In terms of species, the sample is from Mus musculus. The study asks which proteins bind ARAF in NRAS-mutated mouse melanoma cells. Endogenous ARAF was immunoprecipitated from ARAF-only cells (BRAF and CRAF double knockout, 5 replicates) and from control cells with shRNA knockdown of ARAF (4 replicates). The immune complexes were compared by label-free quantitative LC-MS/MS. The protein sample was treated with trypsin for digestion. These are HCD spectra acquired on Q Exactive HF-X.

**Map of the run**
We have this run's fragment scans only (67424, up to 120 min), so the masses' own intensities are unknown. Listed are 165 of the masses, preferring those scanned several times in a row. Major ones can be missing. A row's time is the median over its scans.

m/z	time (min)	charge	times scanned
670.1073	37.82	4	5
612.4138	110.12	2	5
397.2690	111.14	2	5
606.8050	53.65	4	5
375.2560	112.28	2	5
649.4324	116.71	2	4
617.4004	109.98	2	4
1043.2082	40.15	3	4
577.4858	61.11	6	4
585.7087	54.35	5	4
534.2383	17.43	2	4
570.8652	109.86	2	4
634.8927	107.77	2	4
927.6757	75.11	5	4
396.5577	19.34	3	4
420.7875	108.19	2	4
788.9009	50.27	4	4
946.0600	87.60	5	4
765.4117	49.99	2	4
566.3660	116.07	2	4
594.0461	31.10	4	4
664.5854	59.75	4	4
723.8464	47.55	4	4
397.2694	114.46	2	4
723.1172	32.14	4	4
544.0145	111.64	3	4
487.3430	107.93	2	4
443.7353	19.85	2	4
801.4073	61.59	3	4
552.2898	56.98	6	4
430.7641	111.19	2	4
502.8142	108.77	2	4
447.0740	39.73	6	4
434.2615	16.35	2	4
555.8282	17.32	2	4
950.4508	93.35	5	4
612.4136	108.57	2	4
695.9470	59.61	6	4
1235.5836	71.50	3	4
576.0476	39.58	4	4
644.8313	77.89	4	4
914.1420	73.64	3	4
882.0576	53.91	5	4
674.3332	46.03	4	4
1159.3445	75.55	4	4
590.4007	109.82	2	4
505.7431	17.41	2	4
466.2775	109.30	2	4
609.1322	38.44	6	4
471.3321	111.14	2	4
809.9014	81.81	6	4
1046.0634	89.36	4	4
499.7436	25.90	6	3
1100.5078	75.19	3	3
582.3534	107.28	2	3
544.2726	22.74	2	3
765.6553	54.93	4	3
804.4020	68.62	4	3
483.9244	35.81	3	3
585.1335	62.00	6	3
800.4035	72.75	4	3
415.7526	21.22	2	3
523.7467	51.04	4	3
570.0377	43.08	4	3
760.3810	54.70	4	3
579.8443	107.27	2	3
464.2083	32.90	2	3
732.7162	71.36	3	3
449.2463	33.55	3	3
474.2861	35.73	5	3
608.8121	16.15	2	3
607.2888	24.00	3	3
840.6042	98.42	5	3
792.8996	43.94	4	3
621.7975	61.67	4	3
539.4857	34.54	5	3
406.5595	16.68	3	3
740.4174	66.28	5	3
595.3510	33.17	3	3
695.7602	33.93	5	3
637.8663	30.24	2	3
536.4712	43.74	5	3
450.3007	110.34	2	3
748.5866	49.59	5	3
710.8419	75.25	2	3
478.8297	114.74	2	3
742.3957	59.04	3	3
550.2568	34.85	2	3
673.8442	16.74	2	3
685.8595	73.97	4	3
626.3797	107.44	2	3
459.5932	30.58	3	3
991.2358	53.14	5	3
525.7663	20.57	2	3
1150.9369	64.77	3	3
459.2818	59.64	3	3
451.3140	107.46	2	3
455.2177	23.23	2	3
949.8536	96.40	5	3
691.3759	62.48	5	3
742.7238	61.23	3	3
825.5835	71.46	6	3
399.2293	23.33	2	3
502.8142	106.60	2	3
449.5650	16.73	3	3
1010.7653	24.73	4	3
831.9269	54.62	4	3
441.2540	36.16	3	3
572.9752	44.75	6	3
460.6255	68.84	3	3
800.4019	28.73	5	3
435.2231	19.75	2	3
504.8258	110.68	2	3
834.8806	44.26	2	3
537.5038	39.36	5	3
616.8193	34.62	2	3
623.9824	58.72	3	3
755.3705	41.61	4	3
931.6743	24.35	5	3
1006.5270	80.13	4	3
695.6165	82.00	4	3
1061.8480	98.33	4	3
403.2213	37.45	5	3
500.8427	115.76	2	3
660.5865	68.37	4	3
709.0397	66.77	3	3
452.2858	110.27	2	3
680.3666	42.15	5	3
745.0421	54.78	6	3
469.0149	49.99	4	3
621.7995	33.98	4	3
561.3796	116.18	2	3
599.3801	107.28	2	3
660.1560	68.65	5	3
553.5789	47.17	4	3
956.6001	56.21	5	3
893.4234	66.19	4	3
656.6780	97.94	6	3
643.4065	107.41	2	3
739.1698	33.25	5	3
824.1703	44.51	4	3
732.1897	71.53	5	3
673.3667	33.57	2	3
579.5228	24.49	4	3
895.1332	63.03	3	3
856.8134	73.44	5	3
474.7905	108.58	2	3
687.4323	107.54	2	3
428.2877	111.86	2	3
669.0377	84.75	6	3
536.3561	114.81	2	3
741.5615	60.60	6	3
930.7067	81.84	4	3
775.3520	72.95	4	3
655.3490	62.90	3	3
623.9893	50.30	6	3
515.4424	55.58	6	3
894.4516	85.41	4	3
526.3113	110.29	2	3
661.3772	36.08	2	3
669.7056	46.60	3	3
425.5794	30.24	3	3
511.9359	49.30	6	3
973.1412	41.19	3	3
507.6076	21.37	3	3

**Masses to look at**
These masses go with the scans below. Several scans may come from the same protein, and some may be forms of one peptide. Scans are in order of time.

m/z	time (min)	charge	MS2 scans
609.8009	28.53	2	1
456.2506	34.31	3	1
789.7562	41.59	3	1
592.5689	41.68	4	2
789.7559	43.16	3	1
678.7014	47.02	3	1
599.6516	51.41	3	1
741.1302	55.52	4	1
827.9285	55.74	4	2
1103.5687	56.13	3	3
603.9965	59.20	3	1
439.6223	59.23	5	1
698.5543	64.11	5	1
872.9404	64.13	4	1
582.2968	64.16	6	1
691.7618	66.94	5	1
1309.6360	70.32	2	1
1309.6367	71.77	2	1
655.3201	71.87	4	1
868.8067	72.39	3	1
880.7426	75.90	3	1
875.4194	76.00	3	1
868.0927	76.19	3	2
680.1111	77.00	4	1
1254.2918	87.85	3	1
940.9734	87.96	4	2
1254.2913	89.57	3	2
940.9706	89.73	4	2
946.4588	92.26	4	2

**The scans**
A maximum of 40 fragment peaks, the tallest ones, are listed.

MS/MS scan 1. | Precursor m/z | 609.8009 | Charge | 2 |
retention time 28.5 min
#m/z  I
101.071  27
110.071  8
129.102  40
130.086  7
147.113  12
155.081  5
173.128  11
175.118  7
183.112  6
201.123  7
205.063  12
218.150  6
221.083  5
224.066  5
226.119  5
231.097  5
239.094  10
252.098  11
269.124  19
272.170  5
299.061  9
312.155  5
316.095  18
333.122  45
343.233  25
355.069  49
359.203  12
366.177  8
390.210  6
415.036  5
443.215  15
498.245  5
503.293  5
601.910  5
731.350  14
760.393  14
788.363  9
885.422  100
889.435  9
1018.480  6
Ranked matches:
1. VTEEGAELSQR | 0.90
Protein: A-kinase anchor protein 9 (Akap9, Q70FJ1)
Peak labels: 175.118 [y1]; 390.210 [y3]; 503.293 [y4]; 760.393 [y7]; 889.435 [y8]; 1018.480 [y9]; 201.123 [b2]; 183.112 [b2-H2O]; 312.155 [b3-H2O]; 173.128 [a2]; 101.071 [Q immonium]
Probable co-eluting peptide: M[Oxidation]GQPGPGSMPSR [z=2] - 205.063 [b2]; 333.122 [b3]; 359.203 [y3]; 731.350 [y7]; 885.422 [y9]

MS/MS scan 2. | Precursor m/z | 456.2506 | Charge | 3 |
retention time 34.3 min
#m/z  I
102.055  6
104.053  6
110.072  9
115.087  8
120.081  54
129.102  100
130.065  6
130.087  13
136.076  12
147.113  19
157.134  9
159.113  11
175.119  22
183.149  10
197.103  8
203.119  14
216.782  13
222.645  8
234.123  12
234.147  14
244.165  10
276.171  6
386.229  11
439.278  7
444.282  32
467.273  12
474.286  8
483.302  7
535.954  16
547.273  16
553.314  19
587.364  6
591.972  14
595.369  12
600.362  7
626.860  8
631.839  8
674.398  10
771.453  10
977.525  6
Ranked matches:
1. NFKEEFKPLSK | 0.99
Protein: a variant or close relative of A-kinase anchor protein 9 (Akap9, Q70FJ1)
Peak labels: 147.113 [y1]; 234.147 [y2]; 444.282 [y4]; 222.645 [y4++]; 977.525 [y8]; 553.314 [y9++]; 626.860 [y10++]; 129.102 [y1-H2O]; 130.087 [y1-NH3]; 234.123 [a2]; 102.055 [E immonium]; 120.081 [F immonium]

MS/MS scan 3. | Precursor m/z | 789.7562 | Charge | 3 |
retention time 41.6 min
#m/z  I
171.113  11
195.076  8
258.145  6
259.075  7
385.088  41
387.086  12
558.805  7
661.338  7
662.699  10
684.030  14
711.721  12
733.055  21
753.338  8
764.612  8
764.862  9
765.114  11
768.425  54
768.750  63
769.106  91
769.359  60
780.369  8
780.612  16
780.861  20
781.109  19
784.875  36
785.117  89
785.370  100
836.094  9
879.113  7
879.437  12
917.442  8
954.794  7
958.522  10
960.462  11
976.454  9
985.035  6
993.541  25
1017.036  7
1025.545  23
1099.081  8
Ranked matches:
1. AVFPSIVGRPRHQGVM[Oxidation]VGMGQK | 0.45
2. AVFPSIVGRPRHQGVMVGM[Oxidation]GQK | 0.15
The site of the modification is ambiguous.
Protein: Actin, cytoplasmic 2 (Actg1, P63260) (or a close relative), if the peptide is right
Peak labels (top candidate): 1025.545 [y19++]; 684.030 [y19+++]; 1099.081 [y20++]; 733.055 [y20+++]; 171.113 [b2]; 258.145 [y2-NH3]; 993.541 [y19-CH4SO++]; 1017.036 [y19-NH3++]; 768.425 [p-CH4SO+++]

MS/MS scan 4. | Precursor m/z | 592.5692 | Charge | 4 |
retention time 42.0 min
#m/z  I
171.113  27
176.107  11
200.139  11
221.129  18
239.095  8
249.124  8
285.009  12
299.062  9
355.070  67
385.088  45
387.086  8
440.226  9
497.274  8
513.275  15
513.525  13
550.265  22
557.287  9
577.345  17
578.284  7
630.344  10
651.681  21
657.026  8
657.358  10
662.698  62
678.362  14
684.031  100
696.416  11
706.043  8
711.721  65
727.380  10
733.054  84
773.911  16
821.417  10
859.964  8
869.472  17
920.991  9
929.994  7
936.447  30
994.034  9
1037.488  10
Ranked matches:
1. AVFPSIVGRPRHQGVM[Oxidation]VGMGQK | 0.35
2. AVFPSIVGRPRHQGVMVGM[Oxidation]GQK | 0.25
The site of the modification is ambiguous.
Protein: Actin, cytoplasmic 2 (Actg1, P63260) (or a close relative), if the peptide is right
Peak labels (top candidate): 651.681 [y18+++]; 684.031 [y19+++]; 513.275 [y19++++]; 733.054 [y20+++]; 171.113 [b2]; 696.416 [b7-H2O]; 513.525 [y19++++ isotope]
Probable co-eluting peptide: FTDSAIAMNSK [z=2] - 249.124 [b2]; 550.265 [y5]; 821.417 [y8]; 936.447 [y9]; 1037.488 [y10]

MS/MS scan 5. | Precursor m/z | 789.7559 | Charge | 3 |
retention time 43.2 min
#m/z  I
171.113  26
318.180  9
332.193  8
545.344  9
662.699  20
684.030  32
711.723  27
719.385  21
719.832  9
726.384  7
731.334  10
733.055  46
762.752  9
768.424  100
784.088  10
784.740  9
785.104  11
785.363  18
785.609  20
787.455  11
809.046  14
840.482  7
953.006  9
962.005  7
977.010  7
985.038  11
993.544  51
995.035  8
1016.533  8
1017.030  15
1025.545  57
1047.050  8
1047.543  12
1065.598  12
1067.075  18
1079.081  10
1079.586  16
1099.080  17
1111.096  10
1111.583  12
Ranked matches:
1. AVFPSIVGRPRHQGVM[Oxidation]VGMGQK | 0.75
2. AVFPSIVGRPRHQGVMVGM[Oxidation]GQK | 0.15
The site of the modification is ambiguous.
Protein: Actin, cytoplasmic 2 (Actg1, P63260) (or a close relative)
Peak labels (top candidate): 332.193 [y3]; 977.010 [y18++]; 1025.545 [y19++]; 684.030 [y19+++]; 1099.080 [y20++]; 733.055 [y20+++]; 171.113 [b2]; 318.180 [b3]; 953.006 [b18++]; 1047.050 [b20++]; 993.544 [y19-CH4SO++]; 1016.533 [y19-H2O++]; 1017.030 [y19-NH3++]; 1067.075 [y20-CH4SO++]; 768.424 [p-CH4SO+++]; 784.088 [p-NH3+++]; 1047.543 [b20++ isotope]

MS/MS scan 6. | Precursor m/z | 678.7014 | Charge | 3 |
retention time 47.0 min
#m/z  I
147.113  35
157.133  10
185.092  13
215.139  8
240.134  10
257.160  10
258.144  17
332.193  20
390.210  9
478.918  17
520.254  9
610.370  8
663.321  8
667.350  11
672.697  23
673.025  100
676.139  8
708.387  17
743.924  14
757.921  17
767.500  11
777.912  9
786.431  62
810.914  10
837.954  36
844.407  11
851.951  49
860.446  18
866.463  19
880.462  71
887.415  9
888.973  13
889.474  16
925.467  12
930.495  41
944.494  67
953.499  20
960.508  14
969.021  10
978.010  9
Ranked matches:
1. PSIVGRPRHQGVMVGMGQK | 0.99
Protein: Actin, cytoplasmic 2 (Actg1, P63260) (or a close relative)
Peak labels: 147.113 [y1]; 332.193 [y3]; 520.254 [y5]; 969.021 [y18++]; 185.092 [b2]; 610.370 [b6]; 708.387 [b13++]; 757.921 [b14++]; 786.431 [b15++]; 851.951 [b16++]; 880.462 [b17++]; 944.494 [b18++]; 257.160 [y2-H2O]; 258.144 [y2-NH3]; 810.914 [y15-NH3++]; 860.446 [y16-NH3++]; 960.508 [y18-NH3++]; 777.912 [b15-NH3++]; 672.697 [p-H2O+++]; 673.025 [p-NH3+++]

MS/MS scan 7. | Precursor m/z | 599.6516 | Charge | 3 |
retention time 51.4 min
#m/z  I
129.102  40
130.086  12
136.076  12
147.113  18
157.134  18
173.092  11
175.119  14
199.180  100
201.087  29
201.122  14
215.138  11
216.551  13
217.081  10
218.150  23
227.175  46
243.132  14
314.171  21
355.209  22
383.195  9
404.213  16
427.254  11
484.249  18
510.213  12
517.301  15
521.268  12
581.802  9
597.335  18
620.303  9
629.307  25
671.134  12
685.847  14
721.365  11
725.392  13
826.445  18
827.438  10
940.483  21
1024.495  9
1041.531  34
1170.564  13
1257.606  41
Ranked matches:
1. LLEAISETNTQLEHAK | 0.99
Protein: A-kinase anchor protein 9 (Akap9, Q70FJ1)
Peak labels: 147.113 [y1]; 218.150 [y2]; 355.209 [y3]; 484.249 [y4]; 597.335 [y5]; 725.392 [y6]; 826.445 [y7]; 940.483 [y8]; 1041.531 [y9]; 521.268 [y9++]; 1170.564 [y10]; 1257.606 [y11]; 629.307 [y11++]; 685.847 [y12++]; 721.365 [y13++]; 227.175 [b2]; 427.254 [b4]; 129.102 [y1-H2O]; 130.086 [y1-NH3]; 201.122 [y2-NH3]; 1024.495 [y9-NH3]; 620.303 [y11-H2O++]; 199.180 [a2]; 173.092 [internal-EA-CO]; 201.087 [internal-EA]; 215.138 [internal-LE-CO]; 217.081 [internal-SE]; 243.132 [internal-LE]; 314.171 [internal-LEA]

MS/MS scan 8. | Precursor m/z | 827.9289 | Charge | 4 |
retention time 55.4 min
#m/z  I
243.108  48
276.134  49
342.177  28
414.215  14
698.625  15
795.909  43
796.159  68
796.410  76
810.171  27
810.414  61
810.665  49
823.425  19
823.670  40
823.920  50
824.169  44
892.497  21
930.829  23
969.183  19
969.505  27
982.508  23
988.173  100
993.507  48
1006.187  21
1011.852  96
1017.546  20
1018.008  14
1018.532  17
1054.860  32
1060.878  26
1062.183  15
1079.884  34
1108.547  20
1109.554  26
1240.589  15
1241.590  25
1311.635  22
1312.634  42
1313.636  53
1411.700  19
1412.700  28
Ranked matches:
1. AGFAGDDAPRAVFPSIVGRPRHQGVMVGMGQK | 0.90
Protein: Actin, cytoplasmic 2 (Actg1, P63260) (or a close relative)
Peak labels: 1017.546 [y19++]; 892.497 [y25+++]; 930.829 [y26+++]; 969.183 [y27+++]; 988.173 [y28+++]; 1011.852 [y29+++]; 1060.878 [y30+++]; 795.909 [y30++++]; 1079.884 [y31+++]; 810.171 [y31++++]; 276.134 [b3]; 1054.860 [b31+++]; 982.508 [b20-H2O++]; 823.425 [p-H2O++++]; 823.670 [p-NH3++++]; 796.159 [y30++++ isotope]; 796.410 [y30++++ 2nd isotope]; 823.920 [p-NH3++++ isotope]; 824.169 [p-NH3++++ 2nd isotope]

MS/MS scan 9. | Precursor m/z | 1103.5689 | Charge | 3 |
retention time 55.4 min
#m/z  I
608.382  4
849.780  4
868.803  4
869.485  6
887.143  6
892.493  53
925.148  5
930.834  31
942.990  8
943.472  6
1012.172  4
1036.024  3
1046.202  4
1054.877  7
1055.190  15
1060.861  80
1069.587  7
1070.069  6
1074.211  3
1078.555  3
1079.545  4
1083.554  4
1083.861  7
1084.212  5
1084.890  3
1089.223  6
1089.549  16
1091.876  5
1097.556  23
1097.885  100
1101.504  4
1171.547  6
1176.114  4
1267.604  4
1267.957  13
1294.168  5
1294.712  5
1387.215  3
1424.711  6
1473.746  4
Ranked matches:
1. AGFAGDDAPRAVFPSIVGRPRHQGVMVGMGQK | 0.60
Protein: Actin, cytoplasmic 2 (Actg1, P63260) (or a close relative), if the peptide is right
Peak labels: 1424.711 [y13]; 1176.114 [y22++]; 942.990 [b19++]; 1069.587 [b21++]; 1387.215 [y26-NH3++]; 1097.556 [p-H2O+++]; 1097.885 [p-NH3+++]

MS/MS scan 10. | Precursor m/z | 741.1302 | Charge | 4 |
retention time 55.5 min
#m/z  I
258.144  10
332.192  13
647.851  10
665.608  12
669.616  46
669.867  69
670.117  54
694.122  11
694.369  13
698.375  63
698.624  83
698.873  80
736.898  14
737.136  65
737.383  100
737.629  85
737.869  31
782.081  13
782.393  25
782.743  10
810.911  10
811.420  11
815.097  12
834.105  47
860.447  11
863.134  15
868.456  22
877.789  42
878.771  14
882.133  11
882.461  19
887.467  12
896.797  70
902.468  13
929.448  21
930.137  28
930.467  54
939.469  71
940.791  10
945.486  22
Ranked matches:
1. GDDAPRAVFPSIVGRPRHQ[Ammonia-loss]GVM[Oxidation]VGMGQK | 0.25
2. GDDAPRAVFPSIVGRPRHQ[Ammonia-loss]GVMVGM[Oxidation]GQK | 0.05
The site of the modification is ambiguous.
Protein: Actin, cytoplasmic 2 (Actg1, P63260) (or a close relative), if the peptide is right
Peak labels (top candidate): 332.192 [y3]; 868.456 [y16++]; 782.393 [b8]; 929.448 [b9]; 258.144 [y2-NH3]; 887.467 [b17-H2O++]

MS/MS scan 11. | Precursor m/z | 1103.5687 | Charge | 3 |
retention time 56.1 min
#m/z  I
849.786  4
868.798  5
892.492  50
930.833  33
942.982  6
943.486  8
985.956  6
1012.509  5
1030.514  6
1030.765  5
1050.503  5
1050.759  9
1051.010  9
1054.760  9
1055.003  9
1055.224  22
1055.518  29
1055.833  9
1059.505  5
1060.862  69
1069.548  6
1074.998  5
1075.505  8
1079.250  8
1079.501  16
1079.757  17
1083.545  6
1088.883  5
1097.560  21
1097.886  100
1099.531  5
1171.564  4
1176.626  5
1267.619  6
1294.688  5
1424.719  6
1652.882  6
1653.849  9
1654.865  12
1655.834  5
Ranked matches:
1. AGFAGDDAPRAVFPSIVGRPRHQGVMVGMGQK | 0.60
Protein: Actin, cytoplasmic 2 (Actg1, P63260) (or a close relative), if the peptide is right
Peak labels: 1171.564 [y11]; 1424.719 [y13]; 942.982 [b19++]; 1069.548 [b21++]; 1653.849 [b17-H2O]; 1097.560 [p-H2O+++]; 1097.886 [p-NH3+++]; 943.486 [b19++ isotope]; 1654.865 [b17-H2O isotope]

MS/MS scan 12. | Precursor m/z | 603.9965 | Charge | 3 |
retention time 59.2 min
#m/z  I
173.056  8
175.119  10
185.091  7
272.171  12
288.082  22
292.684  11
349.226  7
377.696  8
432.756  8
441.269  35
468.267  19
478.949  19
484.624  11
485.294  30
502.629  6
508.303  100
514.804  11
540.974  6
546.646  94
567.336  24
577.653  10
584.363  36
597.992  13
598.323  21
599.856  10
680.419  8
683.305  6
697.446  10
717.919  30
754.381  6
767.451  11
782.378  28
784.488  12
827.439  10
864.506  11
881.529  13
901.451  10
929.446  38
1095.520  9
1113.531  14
Ranked matches:
1. GDDAPRAVFPSIVGRPR | 0.99
Protein: Actin, cytoplasmic 2 (Actg1, P63260) (or a close relative)
Peak labels: 175.119 [y1]; 272.171 [y2]; 485.294 [y4]; 584.363 [y5]; 292.684 [y5++]; 697.446 [y6]; 349.226 [y6++]; 881.529 [y8]; 441.269 [y8++]; 514.804 [y9++]; 599.856 [y11++]; 508.303 [y14+++]; 546.646 [y15+++]; 173.056 [b2]; 288.082 [b3]; 683.305 [b7]; 782.378 [b8]; 929.446 [b9]; 1113.531 [b11]; 468.267 [y4-NH3]; 567.336 [y5-NH3]; 680.419 [y6-NH3]; 767.451 [y7-NH3]; 864.506 [y8-NH3]; 432.756 [y8-NH3++]; 717.919 [y13-NH3++]; 1095.520 [b11-H2O]; 754.381 [a8]; 901.451 [a9]; 597.992 [p-H2O+++]; 598.323 [p-NH3+++]; 185.091 [internal-PS]

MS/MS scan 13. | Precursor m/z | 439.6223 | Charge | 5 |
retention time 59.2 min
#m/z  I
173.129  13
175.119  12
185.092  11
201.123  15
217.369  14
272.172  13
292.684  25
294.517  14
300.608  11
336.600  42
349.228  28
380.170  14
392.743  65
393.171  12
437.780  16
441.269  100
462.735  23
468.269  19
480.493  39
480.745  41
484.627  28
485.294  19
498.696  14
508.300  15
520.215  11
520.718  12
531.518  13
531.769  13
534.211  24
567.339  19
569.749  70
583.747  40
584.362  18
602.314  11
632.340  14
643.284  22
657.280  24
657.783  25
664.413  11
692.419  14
Against scan 12, this peptide measures about 384.11 Da heavier. Shared peaks include that scan's y1, y2, y4, y5, y5++, y6++, y8++ and y14+++.
Ranked matches:
1. AGFAGDDAPRAVFPSIVGRPR plus a calcium ion in place of two protons (+37.947 Da), site not determined | 0.90
Protein: Actin, cytoplasmic 2 (Actg1, P63260) (or a close relative)
Peak labels: 175.119 [y1]; 272.172 [y2]; 485.294 [y4]; 584.362 [y5]; 292.684 [y5++]; 349.228 [y6++]; 392.743 [y7++]; 441.269 [y8++]; 294.517 [y8+++]; 484.627 [y13+++]; 508.300 [y14+++]; 498.696 [b10++]; 534.211 [b11++]; 583.747 [b12++]; 657.280 [b13++]; 468.269 [y4-NH3]; 567.339 [y5-NH3]; 173.129 [internal-SI-CO]; 185.092 [internal-PS]; 201.123 [internal-SI]; 657.783 [b13++ isotope]

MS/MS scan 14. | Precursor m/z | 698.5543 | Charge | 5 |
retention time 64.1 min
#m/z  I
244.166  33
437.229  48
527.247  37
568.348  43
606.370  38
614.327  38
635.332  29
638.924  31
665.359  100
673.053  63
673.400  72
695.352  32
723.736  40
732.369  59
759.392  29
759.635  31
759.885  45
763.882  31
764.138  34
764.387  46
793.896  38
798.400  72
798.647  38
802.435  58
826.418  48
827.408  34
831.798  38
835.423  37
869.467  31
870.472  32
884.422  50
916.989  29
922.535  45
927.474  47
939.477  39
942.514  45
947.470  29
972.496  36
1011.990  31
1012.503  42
Ranked matches: no peptide assigned

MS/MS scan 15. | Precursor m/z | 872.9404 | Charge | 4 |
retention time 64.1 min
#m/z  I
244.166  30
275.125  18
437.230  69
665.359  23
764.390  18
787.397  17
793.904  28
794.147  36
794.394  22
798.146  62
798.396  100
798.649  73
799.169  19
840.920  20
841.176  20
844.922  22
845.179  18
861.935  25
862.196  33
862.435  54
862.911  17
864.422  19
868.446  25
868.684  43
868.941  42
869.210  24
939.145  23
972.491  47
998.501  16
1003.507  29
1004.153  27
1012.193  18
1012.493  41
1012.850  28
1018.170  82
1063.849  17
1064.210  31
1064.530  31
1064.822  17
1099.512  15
Ranked matches: not identified

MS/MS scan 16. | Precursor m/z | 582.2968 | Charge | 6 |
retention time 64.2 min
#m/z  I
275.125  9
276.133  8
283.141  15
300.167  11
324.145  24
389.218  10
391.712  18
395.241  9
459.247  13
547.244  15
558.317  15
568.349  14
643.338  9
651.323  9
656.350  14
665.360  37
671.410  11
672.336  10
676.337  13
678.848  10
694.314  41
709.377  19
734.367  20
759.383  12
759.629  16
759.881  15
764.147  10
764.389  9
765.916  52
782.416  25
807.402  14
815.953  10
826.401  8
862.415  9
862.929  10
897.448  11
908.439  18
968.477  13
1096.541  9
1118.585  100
Ranked matches: unidentified

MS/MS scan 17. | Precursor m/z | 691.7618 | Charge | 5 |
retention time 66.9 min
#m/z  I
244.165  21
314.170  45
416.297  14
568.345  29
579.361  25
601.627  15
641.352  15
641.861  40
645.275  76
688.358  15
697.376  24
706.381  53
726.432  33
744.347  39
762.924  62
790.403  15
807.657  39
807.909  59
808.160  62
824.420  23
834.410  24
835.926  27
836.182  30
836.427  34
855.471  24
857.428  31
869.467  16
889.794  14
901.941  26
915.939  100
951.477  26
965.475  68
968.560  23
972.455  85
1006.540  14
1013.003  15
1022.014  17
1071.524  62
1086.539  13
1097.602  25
Ranked matches:
1. IWHHSFYNELRVALEEHPTLLTEAPLNPK | 0.60
Protein: a variant or close relative of Actin, cytoplasmic 2 (Actg1, P63260), if the peptide is right
Peak labels: 244.165 [y2]; 568.345 [y5]; 869.467 [y8]; 1013.003 [b16++]; 835.926 [y15-H2O++]; 836.427 [y15-NH3++]; 688.358 [p-NH3^5]

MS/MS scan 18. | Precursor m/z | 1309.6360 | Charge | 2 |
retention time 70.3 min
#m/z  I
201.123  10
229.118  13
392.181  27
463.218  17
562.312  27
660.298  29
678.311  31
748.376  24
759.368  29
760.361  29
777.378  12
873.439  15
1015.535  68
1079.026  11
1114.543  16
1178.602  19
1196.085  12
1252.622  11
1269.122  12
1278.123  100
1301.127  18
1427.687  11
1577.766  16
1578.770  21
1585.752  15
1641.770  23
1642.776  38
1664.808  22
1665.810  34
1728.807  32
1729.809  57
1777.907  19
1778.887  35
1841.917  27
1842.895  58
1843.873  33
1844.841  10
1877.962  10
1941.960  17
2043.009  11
Ranked matches:
1. DLYANTVLSGGTTM[Oxidation]YPGIADRMQK | 0.50
2. DLYANTVLSGGTTM[Oxidation]YPGLADRMQK | 0.50
Leucine and isoleucine cannot be told apart here.
Protein: Actin, cytoplasmic 2 (Actg1, P63260) (or a close relative)
Peak labels (top candidate): 562.312 [y4]; 748.376 [y6]; 1015.535 [y9]; 1178.602 [y10]; 1641.770 [y15]; 1728.807 [y16]; 229.118 [b2]; 392.181 [b3]; 463.218 [b4]; 678.311 [b6]; 777.378 [b7]; 1577.766 [y15-CH4SO]; 1664.808 [y16-CH4SO]; 660.298 [b6-H2O]; 759.368 [b7-H2O]; 873.439 [b8-NH3]; 201.123 [a2]; 1301.127 [p-NH3++]; 1578.770 [y15-CH4SO isotope]; 1642.776 [y15 isotope]; 1665.810 [y16-CH4SO isotope]; 1729.809 [y16 isotope]

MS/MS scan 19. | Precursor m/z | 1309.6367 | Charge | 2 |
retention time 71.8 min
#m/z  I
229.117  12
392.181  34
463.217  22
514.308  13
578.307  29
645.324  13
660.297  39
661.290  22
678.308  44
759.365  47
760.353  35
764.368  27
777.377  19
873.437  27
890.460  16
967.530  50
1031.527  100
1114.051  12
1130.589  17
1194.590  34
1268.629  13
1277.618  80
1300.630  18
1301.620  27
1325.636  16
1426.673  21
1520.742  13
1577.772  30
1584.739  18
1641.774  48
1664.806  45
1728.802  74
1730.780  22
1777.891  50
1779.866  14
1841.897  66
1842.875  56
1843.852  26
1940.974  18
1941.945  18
Ranked matches:
1. DLYANTVLSGGTTMYPGIADRM[Oxidation]QK | 0.50
2. DLYANTVLSGGTTMYPGLADRM[Oxidation]QK | 0.50
Leucine and isoleucine cannot be told apart here.
Protein: Actin, cytoplasmic 2 (Actg1, P63260) (or a close relative)
Peak labels (top candidate): 578.307 [y4]; 764.368 [y6]; 1031.527 [y9]; 1194.590 [y10]; 1325.636 [y11]; 1426.673 [y12]; 1584.739 [y14]; 1641.774 [y15]; 1728.802 [y16]; 1841.897 [y17]; 1940.974 [y18]; 1114.051 [y21++]; 229.117 [b2]; 392.181 [b3]; 463.217 [b4]; 678.308 [b6]; 777.377 [b7]; 890.460 [b8]; 514.308 [y4-CH4SO]; 967.530 [y9-CH4SO]; 1130.589 [y10-CH4SO]; 1520.742 [y14-CH4SO]; 1577.772 [y15-CH4SO]; 1664.806 [y16-CH4SO]; 1777.891 [y17-CH4SO]; 660.297 [b6-H2O]; 661.290 [b6-NH3]; 759.365 [b7-H2O]; 760.353 [b7-NH3]; 873.437 [b8-NH3]; 1300.630 [p-H2O++]

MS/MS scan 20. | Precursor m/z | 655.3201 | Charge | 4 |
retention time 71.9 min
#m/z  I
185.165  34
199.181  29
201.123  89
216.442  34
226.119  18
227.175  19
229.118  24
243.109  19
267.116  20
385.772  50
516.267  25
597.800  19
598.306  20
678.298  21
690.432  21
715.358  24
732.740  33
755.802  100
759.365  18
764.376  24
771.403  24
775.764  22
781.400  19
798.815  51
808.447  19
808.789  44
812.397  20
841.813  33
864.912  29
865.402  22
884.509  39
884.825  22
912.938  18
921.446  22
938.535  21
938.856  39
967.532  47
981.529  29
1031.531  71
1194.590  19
Ranked matches:
1. DLYANTVLSGGTTMYPGIADRM[Oxidation]QK | 0.45
2. DLYANTVLSGGTTMYPGLADRM[Oxidation]QK | 0.45
Leucine and isoleucine cannot be told apart here.
Protein: Actin, cytoplasmic 2 (Actg1, P63260) (or a close relative)
Peak labels (top candidate): 764.376 [y6]; 1031.531 [y9]; 516.267 [y9++]; 1194.590 [y10]; 597.800 [y10++]; 864.912 [y16++]; 921.446 [y17++]; 229.118 [b2]; 967.532 [y9-CH4SO]; 912.938 [y17-NH3++]; 759.365 [b7-H2O]; 201.123 [a2]; 598.306 [y10++ isotope]

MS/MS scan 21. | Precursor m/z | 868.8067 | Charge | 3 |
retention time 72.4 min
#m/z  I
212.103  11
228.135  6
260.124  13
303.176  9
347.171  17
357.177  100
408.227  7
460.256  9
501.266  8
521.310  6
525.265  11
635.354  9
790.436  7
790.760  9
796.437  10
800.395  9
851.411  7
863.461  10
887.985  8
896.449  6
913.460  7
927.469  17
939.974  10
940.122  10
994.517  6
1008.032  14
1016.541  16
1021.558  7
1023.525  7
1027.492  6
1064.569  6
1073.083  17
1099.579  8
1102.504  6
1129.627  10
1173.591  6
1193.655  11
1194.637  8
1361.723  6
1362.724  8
Ranked matches:
1. FAQLIQEKEIEIDRLNEQFIK | 0.90
Protein: A-kinase anchor protein 9 (Akap9, Q70FJ1)
Peak labels: 887.985 [y14++]; 1016.541 [y16++]; 1073.083 [y17++]; 1129.627 [y18++]; 1193.655 [y19++]; 347.171 [b3]; 460.256 [b4]; 1099.579 [b18++]; 1008.032 [y16-NH3++]; 1064.569 [y17-NH3++]; 357.177 [internal-LNE]

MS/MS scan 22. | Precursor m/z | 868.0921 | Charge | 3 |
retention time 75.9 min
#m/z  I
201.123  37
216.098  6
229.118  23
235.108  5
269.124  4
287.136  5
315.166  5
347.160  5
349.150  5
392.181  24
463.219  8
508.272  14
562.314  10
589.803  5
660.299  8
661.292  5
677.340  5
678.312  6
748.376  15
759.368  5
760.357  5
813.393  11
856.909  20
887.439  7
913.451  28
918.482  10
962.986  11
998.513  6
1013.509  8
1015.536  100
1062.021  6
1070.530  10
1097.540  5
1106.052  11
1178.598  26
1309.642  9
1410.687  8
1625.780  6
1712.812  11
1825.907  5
Ranked matches:
1. DLYANTVLSGGTTMYPGIADRMQK | 0.50
2. DLYANTVLSGGTTMYPGLADRMQK | 0.50
Leucine and isoleucine cannot be told apart here.
Protein: Actin, cytoplasmic 2 (Actg1, P63260) (or a close relative)
Peak labels (top candidate): 562.314 [y4]; 677.340 [y5]; 748.376 [y6]; 918.482 [y8]; 1015.536 [y9]; 508.272 [y9++]; 1178.598 [y10]; 589.803 [y10++]; 1309.642 [y11]; 1410.687 [y12]; 1625.780 [y15]; 813.393 [y15++]; 1712.812 [y16]; 856.909 [y16++]; 1825.907 [y17]; 913.451 [y17++]; 962.986 [y18++]; 1013.509 [y19++]; 1070.530 [y20++]; 1106.052 [y21++]; 229.118 [b2]; 392.181 [b3]; 463.219 [b4]; 678.312 [b6]; 998.513 [y9-NH3]; 1062.021 [y20-NH3++]; 1097.540 [y21-NH3++]; 660.299 [b6-H2O]; 759.368 [b7-H2O]; 760.357 [b7-NH3]; 201.123 [a2]; 216.098 [internal-NT]; 235.108 [internal-YA]; 269.124 [internal-ANT-H2O]; 287.136 [internal-ANT]; 315.166 [internal-NTV]; 349.150 [internal-YAN]

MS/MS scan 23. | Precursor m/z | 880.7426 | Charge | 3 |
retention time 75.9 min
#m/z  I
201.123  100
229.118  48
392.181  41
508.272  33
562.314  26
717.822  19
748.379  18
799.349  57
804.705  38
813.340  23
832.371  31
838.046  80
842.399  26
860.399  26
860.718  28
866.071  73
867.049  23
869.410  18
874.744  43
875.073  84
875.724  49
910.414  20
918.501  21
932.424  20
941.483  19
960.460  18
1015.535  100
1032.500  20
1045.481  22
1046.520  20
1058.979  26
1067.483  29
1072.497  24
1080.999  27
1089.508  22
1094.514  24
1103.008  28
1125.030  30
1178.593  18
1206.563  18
Ranked matches: no peptide assigned

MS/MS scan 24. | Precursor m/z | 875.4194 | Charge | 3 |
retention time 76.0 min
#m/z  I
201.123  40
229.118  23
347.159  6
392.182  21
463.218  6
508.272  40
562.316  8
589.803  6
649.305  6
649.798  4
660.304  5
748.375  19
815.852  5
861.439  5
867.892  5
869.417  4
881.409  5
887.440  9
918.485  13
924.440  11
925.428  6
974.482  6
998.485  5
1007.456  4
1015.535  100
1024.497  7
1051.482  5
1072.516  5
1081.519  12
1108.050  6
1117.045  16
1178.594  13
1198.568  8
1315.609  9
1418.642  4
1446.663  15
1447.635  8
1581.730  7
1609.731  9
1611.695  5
Ranked matches: unknown

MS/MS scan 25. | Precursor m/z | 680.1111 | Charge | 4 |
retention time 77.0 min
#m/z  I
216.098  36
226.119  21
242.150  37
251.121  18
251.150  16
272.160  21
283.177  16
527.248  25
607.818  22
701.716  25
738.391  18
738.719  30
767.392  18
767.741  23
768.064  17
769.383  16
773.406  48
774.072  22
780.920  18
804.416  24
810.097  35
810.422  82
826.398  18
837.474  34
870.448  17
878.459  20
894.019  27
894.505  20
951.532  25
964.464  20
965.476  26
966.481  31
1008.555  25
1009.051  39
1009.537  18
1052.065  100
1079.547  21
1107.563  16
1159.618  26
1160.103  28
Ranked matches:
1. SALQSQSNDLLEEVRFLREQVQK | 0.90
Protein: A-kinase anchor protein 9 (Akap9, Q70FJ1)
Peak labels: 780.920 [y12++]; 837.474 [y13++]; 894.019 [y14++]; 951.532 [y15++]; 1008.555 [y16++]; 1052.065 [y17++]; 701.716 [y17+++]; 1159.618 [y19++]; 773.406 [y19+++]; 272.160 [b3]; 1009.051 [y16++ isotope]

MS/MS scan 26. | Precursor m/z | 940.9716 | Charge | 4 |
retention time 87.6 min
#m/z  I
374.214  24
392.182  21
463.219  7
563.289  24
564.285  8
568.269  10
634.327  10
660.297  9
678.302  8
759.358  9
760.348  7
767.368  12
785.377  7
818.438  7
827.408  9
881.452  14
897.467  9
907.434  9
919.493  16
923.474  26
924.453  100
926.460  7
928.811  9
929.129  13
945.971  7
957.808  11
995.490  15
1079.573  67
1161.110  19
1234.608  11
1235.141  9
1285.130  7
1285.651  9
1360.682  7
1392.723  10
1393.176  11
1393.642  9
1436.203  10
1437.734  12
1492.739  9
Ranked matches:
1. DLYANTVLSGGTTM[Oxidation]YPGIADRMQKEITALAPSTMK | 0.45
2. DLYANTVLSGGTTM[Oxidation]YPGLADRMQKEITALAPSTMK | 0.45
Leucine and isoleucine cannot be told apart here.
Protein: Actin, cytoplasmic 2 (Actg1, P63260) (or a close relative)
Peak labels (top candidate): 563.289 [y5]; 634.327 [y6]; 374.214 [y7++]; 818.438 [y8]; 919.493 [y9]; 1079.573 [y20++]; 1161.110 [y21++]; 1234.608 [y22++]; 1285.130 [y23++]; 928.811 [y26+++]; 1436.203 [y27++]; 957.808 [y27+++]; 1492.739 [y28++]; 995.490 [y28+++]; 392.182 [b3]; 463.219 [b4]; 678.302 [b6]; 660.297 [b6-H2O]; 759.358 [b7-H2O]; 760.348 [b7-NH3]

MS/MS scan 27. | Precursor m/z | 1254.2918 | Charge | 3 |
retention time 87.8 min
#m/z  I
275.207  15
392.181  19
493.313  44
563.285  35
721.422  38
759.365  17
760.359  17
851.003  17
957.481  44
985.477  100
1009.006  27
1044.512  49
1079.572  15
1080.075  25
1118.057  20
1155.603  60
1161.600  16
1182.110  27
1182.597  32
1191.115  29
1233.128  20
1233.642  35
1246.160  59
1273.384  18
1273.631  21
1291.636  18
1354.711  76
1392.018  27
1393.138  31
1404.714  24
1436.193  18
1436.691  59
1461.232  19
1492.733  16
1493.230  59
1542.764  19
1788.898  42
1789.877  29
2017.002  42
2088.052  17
Ranked matches:
1. DLYANTVLSGGTTM[Oxidation]YPGIADRMQKEITALAPSTMK | 0.30
2. DLYANTVLSGGTTM[Oxidation]YPGLADRMQKEITALAPSTMK | 0.30
Leucine and isoleucine cannot be told apart here.
Protein: Actin, cytoplasmic 2 (Actg1, P63260) (or a close relative), if the peptide is right
Peak labels (top candidate): 563.285 [y5]; 1161.600 [y11]; 1079.572 [y20++]; 1436.193 [y27++]; 1492.733 [y28++]; 392.181 [b3]; 759.365 [b7-H2O]; 760.359 [b7-NH3]; 1291.636 [b24-H2O++]; 1080.075 [y20++ isotope]; 1436.691 [y27++ isotope]
Probable co-eluting peptide: THLTELQRFLDTAFDLDAFKK [z=2] - 275.207 [y2]; 493.313 [y4]; 721.422 [y6]; 1155.603 [y10]; 1354.711 [b11]; 2017.002 [b17]

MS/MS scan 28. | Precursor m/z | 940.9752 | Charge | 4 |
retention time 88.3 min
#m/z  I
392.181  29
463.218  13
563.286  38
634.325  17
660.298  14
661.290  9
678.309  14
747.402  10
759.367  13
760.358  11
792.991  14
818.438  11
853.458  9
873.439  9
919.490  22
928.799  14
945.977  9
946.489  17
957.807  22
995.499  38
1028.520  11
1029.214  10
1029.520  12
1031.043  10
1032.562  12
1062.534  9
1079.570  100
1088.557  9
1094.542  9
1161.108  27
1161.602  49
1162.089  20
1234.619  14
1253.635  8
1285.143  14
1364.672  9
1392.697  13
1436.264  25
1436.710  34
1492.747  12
Ranked matches:
1. DLYANTVLSGGTTM[Oxidation]YPGIADRMQKEITALAPSTMK | 0.50
2. DLYANTVLSGGTTM[Oxidation]YPGLADRMQKEITALAPSTMK | 0.50
Leucine and isoleucine cannot be told apart here.
Protein: Actin, cytoplasmic 2 (Actg1, P63260) (or a close relative)
Peak labels (top candidate): 563.286 [y5]; 634.325 [y6]; 747.402 [y7]; 818.438 [y8]; 919.490 [y9]; 1031.043 [y19++]; 1079.570 [y20++]; 1161.108 [y21++]; 1234.619 [y22++]; 1285.143 [y23++]; 1392.697 [y26++]; 928.799 [y26+++]; 957.807 [y27+++]; 1492.747 [y28++]; 995.499 [y28+++]; 1028.520 [y29+++]; 392.181 [b3]; 463.218 [b4]; 678.309 [b6]; 660.298 [b6-H2O]; 759.367 [b7-H2O]; 873.439 [b8-NH3]; 1161.602 [y21++ isotope]

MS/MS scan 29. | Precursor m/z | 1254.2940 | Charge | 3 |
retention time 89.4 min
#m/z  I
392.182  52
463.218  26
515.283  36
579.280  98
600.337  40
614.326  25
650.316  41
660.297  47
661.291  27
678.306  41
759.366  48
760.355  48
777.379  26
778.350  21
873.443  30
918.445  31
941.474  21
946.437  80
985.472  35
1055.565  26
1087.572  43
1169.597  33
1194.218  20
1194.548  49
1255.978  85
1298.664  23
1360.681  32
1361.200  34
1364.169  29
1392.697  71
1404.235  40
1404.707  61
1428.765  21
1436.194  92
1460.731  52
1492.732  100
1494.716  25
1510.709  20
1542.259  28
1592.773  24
Ranked matches:
1. DLYANTVLSGGTTMYPGIADRMQKEITALAPSTM[Oxidation]K | 0.45
2. DLYANTVLSGGTTMYPGLADRMQKEITALAPSTM[Oxidation]K | 0.45
Leucine and isoleucine cannot be told apart here.
Protein: Actin, cytoplasmic 2 (Actg1, P63260) (or a close relative)
Peak labels (top candidate): 579.280 [y5]; 650.316 [y6]; 1087.572 [y20++]; 1364.169 [y25++]; 1392.697 [y26++]; 1436.194 [y27++]; 1492.732 [y28++]; 1542.259 [y29++]; 392.182 [b3]; 463.218 [b4]; 678.306 [b6]; 777.379 [b7]; 515.283 [y5-CH4SO]; 918.445 [y9-NH3]; 1055.565 [y20-CH4SO++]; 1360.681 [y26-CH4SO++]; 660.297 [b6-H2O]; 661.291 [b6-NH3]; 759.366 [b7-H2O]; 760.355 [b7-NH3]; 873.443 [b8-NH3]; 1404.707 [b26-H2O++]

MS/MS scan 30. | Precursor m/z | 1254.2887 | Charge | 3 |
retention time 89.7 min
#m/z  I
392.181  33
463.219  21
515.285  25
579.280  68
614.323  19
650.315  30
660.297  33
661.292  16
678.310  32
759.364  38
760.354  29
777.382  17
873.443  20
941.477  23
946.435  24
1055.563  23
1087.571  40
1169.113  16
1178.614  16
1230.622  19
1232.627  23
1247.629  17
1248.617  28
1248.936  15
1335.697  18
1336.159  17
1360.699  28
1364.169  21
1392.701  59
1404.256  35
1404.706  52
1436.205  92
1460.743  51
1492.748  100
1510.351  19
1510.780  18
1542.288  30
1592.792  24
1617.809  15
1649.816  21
Ranked matches:
1. DLYANTVLSGGTTMYPGIADRMQKEITALAPSTM[Oxidation]K | 0.45
2. DLYANTVLSGGTTMYPGLADRMQKEITALAPSTM[Oxidation]K | 0.45
Leucine and isoleucine cannot be told apart here.
Protein: Actin, cytoplasmic 2 (Actg1, P63260) (or a close relative)
Peak labels (top candidate): 579.280 [y5]; 650.315 [y6]; 1087.571 [y20++]; 1169.113 [y21++]; 1364.169 [y25++]; 1392.701 [y26++]; 1436.205 [y27++]; 1492.748 [y28++]; 1542.288 [y29++]; 1592.792 [y30++]; 1649.816 [y31++]; 392.181 [b3]; 463.219 [b4]; 678.310 [b6]; 777.382 [b7]; 515.285 [y5-CH4SO]; 1055.563 [y20-CH4SO++]; 1360.699 [y26-CH4SO++]; 1460.743 [y28-CH4SO++]; 660.297 [b6-H2O]; 661.292 [b6-NH3]; 759.364 [b7-H2O]; 760.354 [b7-NH3]; 873.443 [b8-NH3]; 1404.706 [b26-H2O++]; 1248.617 [p-NH3+++]

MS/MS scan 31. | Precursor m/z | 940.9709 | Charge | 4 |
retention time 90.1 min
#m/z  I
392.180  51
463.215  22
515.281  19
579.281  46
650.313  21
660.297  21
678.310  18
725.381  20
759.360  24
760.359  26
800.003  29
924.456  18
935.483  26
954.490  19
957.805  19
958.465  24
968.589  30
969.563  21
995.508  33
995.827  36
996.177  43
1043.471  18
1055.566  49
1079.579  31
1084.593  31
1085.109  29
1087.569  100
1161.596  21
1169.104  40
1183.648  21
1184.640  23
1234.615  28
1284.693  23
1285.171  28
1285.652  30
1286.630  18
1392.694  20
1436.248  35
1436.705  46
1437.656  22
Ranked matches:
1. DLYANTVLSGGTTMYPGIADRMQKEITALAPSTM[Oxidation]K | 0.45
2. DLYANTVLSGGTTMYPGLADRMQKEITALAPSTM[Oxidation]K | 0.45
Leucine and isoleucine cannot be told apart here.
Protein: Actin, cytoplasmic 2 (Actg1, P63260) (or a close relative)
Peak labels (top candidate): 579.281 [y5]; 650.313 [y6]; 935.483 [y9]; 1087.569 [y20++]; 725.381 [y20+++]; 1169.104 [y21++]; 1234.615 [y22++]; 1392.694 [y26++]; 957.805 [y27+++]; 995.508 [y28+++]; 392.180 [b3]; 463.215 [b4]; 678.310 [b6]; 515.281 [y5-CH4SO]; 1055.566 [y20-CH4SO++]; 660.297 [b6-H2O]; 759.360 [b7-H2O]; 760.359 [b7-NH3]

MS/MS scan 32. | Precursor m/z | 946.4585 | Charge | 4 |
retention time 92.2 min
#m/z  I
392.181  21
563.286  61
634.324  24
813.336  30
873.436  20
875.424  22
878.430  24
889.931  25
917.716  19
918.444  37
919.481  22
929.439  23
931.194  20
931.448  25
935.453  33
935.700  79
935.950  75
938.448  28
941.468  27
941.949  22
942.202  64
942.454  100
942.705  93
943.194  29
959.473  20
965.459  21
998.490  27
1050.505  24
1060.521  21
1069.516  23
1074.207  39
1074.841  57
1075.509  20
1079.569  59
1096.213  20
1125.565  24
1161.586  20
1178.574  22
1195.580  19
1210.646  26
Ranked matches:
1. DLYANTVLSGGTTMYPGIADRMQKEITALAPSTMK with a calcium ion in place of two protons (+37.947 Da) (unlocalised) | 0.30
2. DLYANTVLSGGTTMYPGLADRMQKEITALAPSTMK and a calcium ion in place of two protons (+37.947 Da), position not fixed by the fragments | 0.05
Leucine and isoleucine cannot be told apart here.
Protein: Actin, cytoplasmic 2 (Actg1, P63260) (or a close relative), if the peptide is right
Peak labels (top candidate): 563.286 [y5]; 634.324 [y6]; 919.481 [y9]; 929.439 [y16++]; 1069.516 [y30+++]; 392.181 [b3]; 1050.505 [b29+++]; 873.436 [b8-NH3]; 959.473 [b9-H2O]; 941.949 [p-H2O++++]; 942.202 [p-NH3++++]; 942.454 [p-NH3++++ isotope]; 942.705 [p-NH3++++ 2nd isotope]

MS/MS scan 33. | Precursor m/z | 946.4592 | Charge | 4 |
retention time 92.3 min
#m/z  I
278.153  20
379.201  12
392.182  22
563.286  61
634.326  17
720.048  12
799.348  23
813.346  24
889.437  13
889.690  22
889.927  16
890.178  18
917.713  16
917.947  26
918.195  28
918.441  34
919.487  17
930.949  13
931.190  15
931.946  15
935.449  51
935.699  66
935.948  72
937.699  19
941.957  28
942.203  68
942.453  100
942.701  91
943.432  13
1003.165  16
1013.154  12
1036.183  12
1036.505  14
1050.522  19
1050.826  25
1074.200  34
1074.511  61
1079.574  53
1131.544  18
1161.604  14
Ranked matches:
1. DLYANTVLSGGTTMYPGIADRMQKEITALAPSTMK with a calcium ion in place of two protons (+37.947 Da) (unlocalised) | 0.30
2. DLYANTVLSGGTTMYPGLADRMQKEITALAPSTMK with a calcium ion in place of two protons (+37.947 Da) (unlocalised) | 0.05
Leucine and isoleucine cannot be told apart here.
Protein: Actin, cytoplasmic 2 (Actg1, P63260) (or a close relative), if the peptide is right
Peak labels (top candidate): 278.153 [y2]; 379.201 [y3]; 563.286 [y5]; 634.326 [y6]; 919.487 [y9]; 1161.604 [y11]; 1079.574 [y20++]; 720.048 [y20+++]; 1050.522 [b29+++]; 1074.200 [b30+++]; 941.957 [p-H2O++++]; 942.203 [p-NH3++++]; 942.453 [p-NH3++++ isotope]; 942.701 [p-NH3++++ 2nd isotope]

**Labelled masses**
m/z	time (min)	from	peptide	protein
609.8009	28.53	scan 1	VTEEGAELSQR	Akap9
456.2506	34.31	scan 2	NFKEEFKPLSK	a variant or close relative of Akap9
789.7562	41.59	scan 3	AVFPSIVGRPRHQGVM[Oxidation]VGMGQK (only a guess)	Actg1 (or a close relative), if the peptide is right
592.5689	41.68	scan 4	AVFPSIVGRPRHQGVM[Oxidation]VGMGQK (only a guess)	Actg1 (or a close relative), if the peptide is right
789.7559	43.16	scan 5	AVFPSIVGRPRHQGVM[Oxidation]VGMGQK (site uncertain)	Actg1 (or a close relative)
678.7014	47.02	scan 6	PSIVGRPRHQGVMVGMGQK	Actg1 (or a close relative)
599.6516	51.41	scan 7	LLEAISETNTQLEHAK	Akap9
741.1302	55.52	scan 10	GDDAPRAVFPSIVGRPRHQ[Ammonia-loss]GVM[Oxidation]VGMGQK (only a guess)	Actg1 (or a close relative), if the peptide is right
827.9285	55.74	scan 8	AGFAGDDAPRAVFPSIVGRPRHQGVMVGMGQK	Actg1 (or a close relative)
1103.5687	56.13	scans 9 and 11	AGFAGDDAPRAVFPSIVGRPRHQGVMVGMGQK (uncertain)	Actg1 (or a close relative), if the peptide is right
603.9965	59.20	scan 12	GDDAPRAVFPSIVGRPR	Actg1 (or a close relative)
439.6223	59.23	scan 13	AGFAGDDAPRAVFPSIVGRPR, carrying a calcium ion in place of two protons (+37.947 Da) at an undetermined site	Actg1 (or a close relative)
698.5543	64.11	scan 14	no label	-
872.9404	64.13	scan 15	no label	-
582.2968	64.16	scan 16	no label	-
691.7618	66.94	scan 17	IWHHSFYNELRVALEEHPTLLTEAPLNPK (uncertain)	a variant or close relative of Actg1, if the peptide is right
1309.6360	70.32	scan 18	DLYANTVLSGGTTM[Oxidation]YPGIADRMQK (I or L uncertain)	Actg1 (or a close relative)
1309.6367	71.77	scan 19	DLYANTVLSGGTTMYPGIADRM[Oxidation]QK (I or L uncertain)	Actg1 (or a close relative)
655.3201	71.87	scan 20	DLYANTVLSGGTTMYPGIADRM[Oxidation]QK (I or L uncertain)	Actg1 (or a close relative)
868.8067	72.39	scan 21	FAQLIQEKEIEIDRLNEQFIK	Akap9
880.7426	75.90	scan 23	no label	-
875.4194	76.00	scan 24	no label	-
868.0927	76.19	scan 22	DLYANTVLSGGTTMYPGIADRMQK (I or L uncertain)	Actg1 (or a close relative)
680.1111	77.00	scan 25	SALQSQSNDLLEEVRFLREQVQK	Akap9
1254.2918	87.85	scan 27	DLYANTVLSGGTTM[Oxidation]YPGIADRMQKEITALAPSTMK (only a guess)	Actg1 (or a close relative), if the peptide is right
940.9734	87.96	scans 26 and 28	DLYANTVLSGGTTM[Oxidation]YPGIADRMQKEITALAPSTMK (I or L uncertain)	Actg1 (or a close relative)
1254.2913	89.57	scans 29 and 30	DLYANTVLSGGTTMYPGIADRMQKEITALAPSTM[Oxidation]K (I or L uncertain)	Actg1 (or a close relative)
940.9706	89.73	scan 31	DLYANTVLSGGTTMYPGIADRMQKEITALAPSTM[Oxidation]K (I or L uncertain)	Actg1 (or a close relative)
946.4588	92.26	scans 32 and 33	DLYANTVLSGGTTMYPGIADRMQKEITALAPSTMK + a calcium ion in place of two protons (+37.947 Da) (site open) (only a guess)	Actg1 (or a close relative), if the peptide is right

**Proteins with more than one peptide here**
- Scans 1, 2, 7, 21 and 25: 5 peptides of A-kinase anchor protein 9 (Akap9, Q70FJ1) or of its close relatives.
- Scans 5, 6, 8, 12, 13, 18, 19, 20, 22, 26, 28, 29, 30 and 31: 7 peptides of Actin, cytoplasmic 2 (Actg1, P63260). These scans cover residues 19-50 and 292-326 of its 375 residues. Each could also come from a close relative. Scans 3, 4, 9, 10, 11, 17, 27, 32 and 33 may belong here too.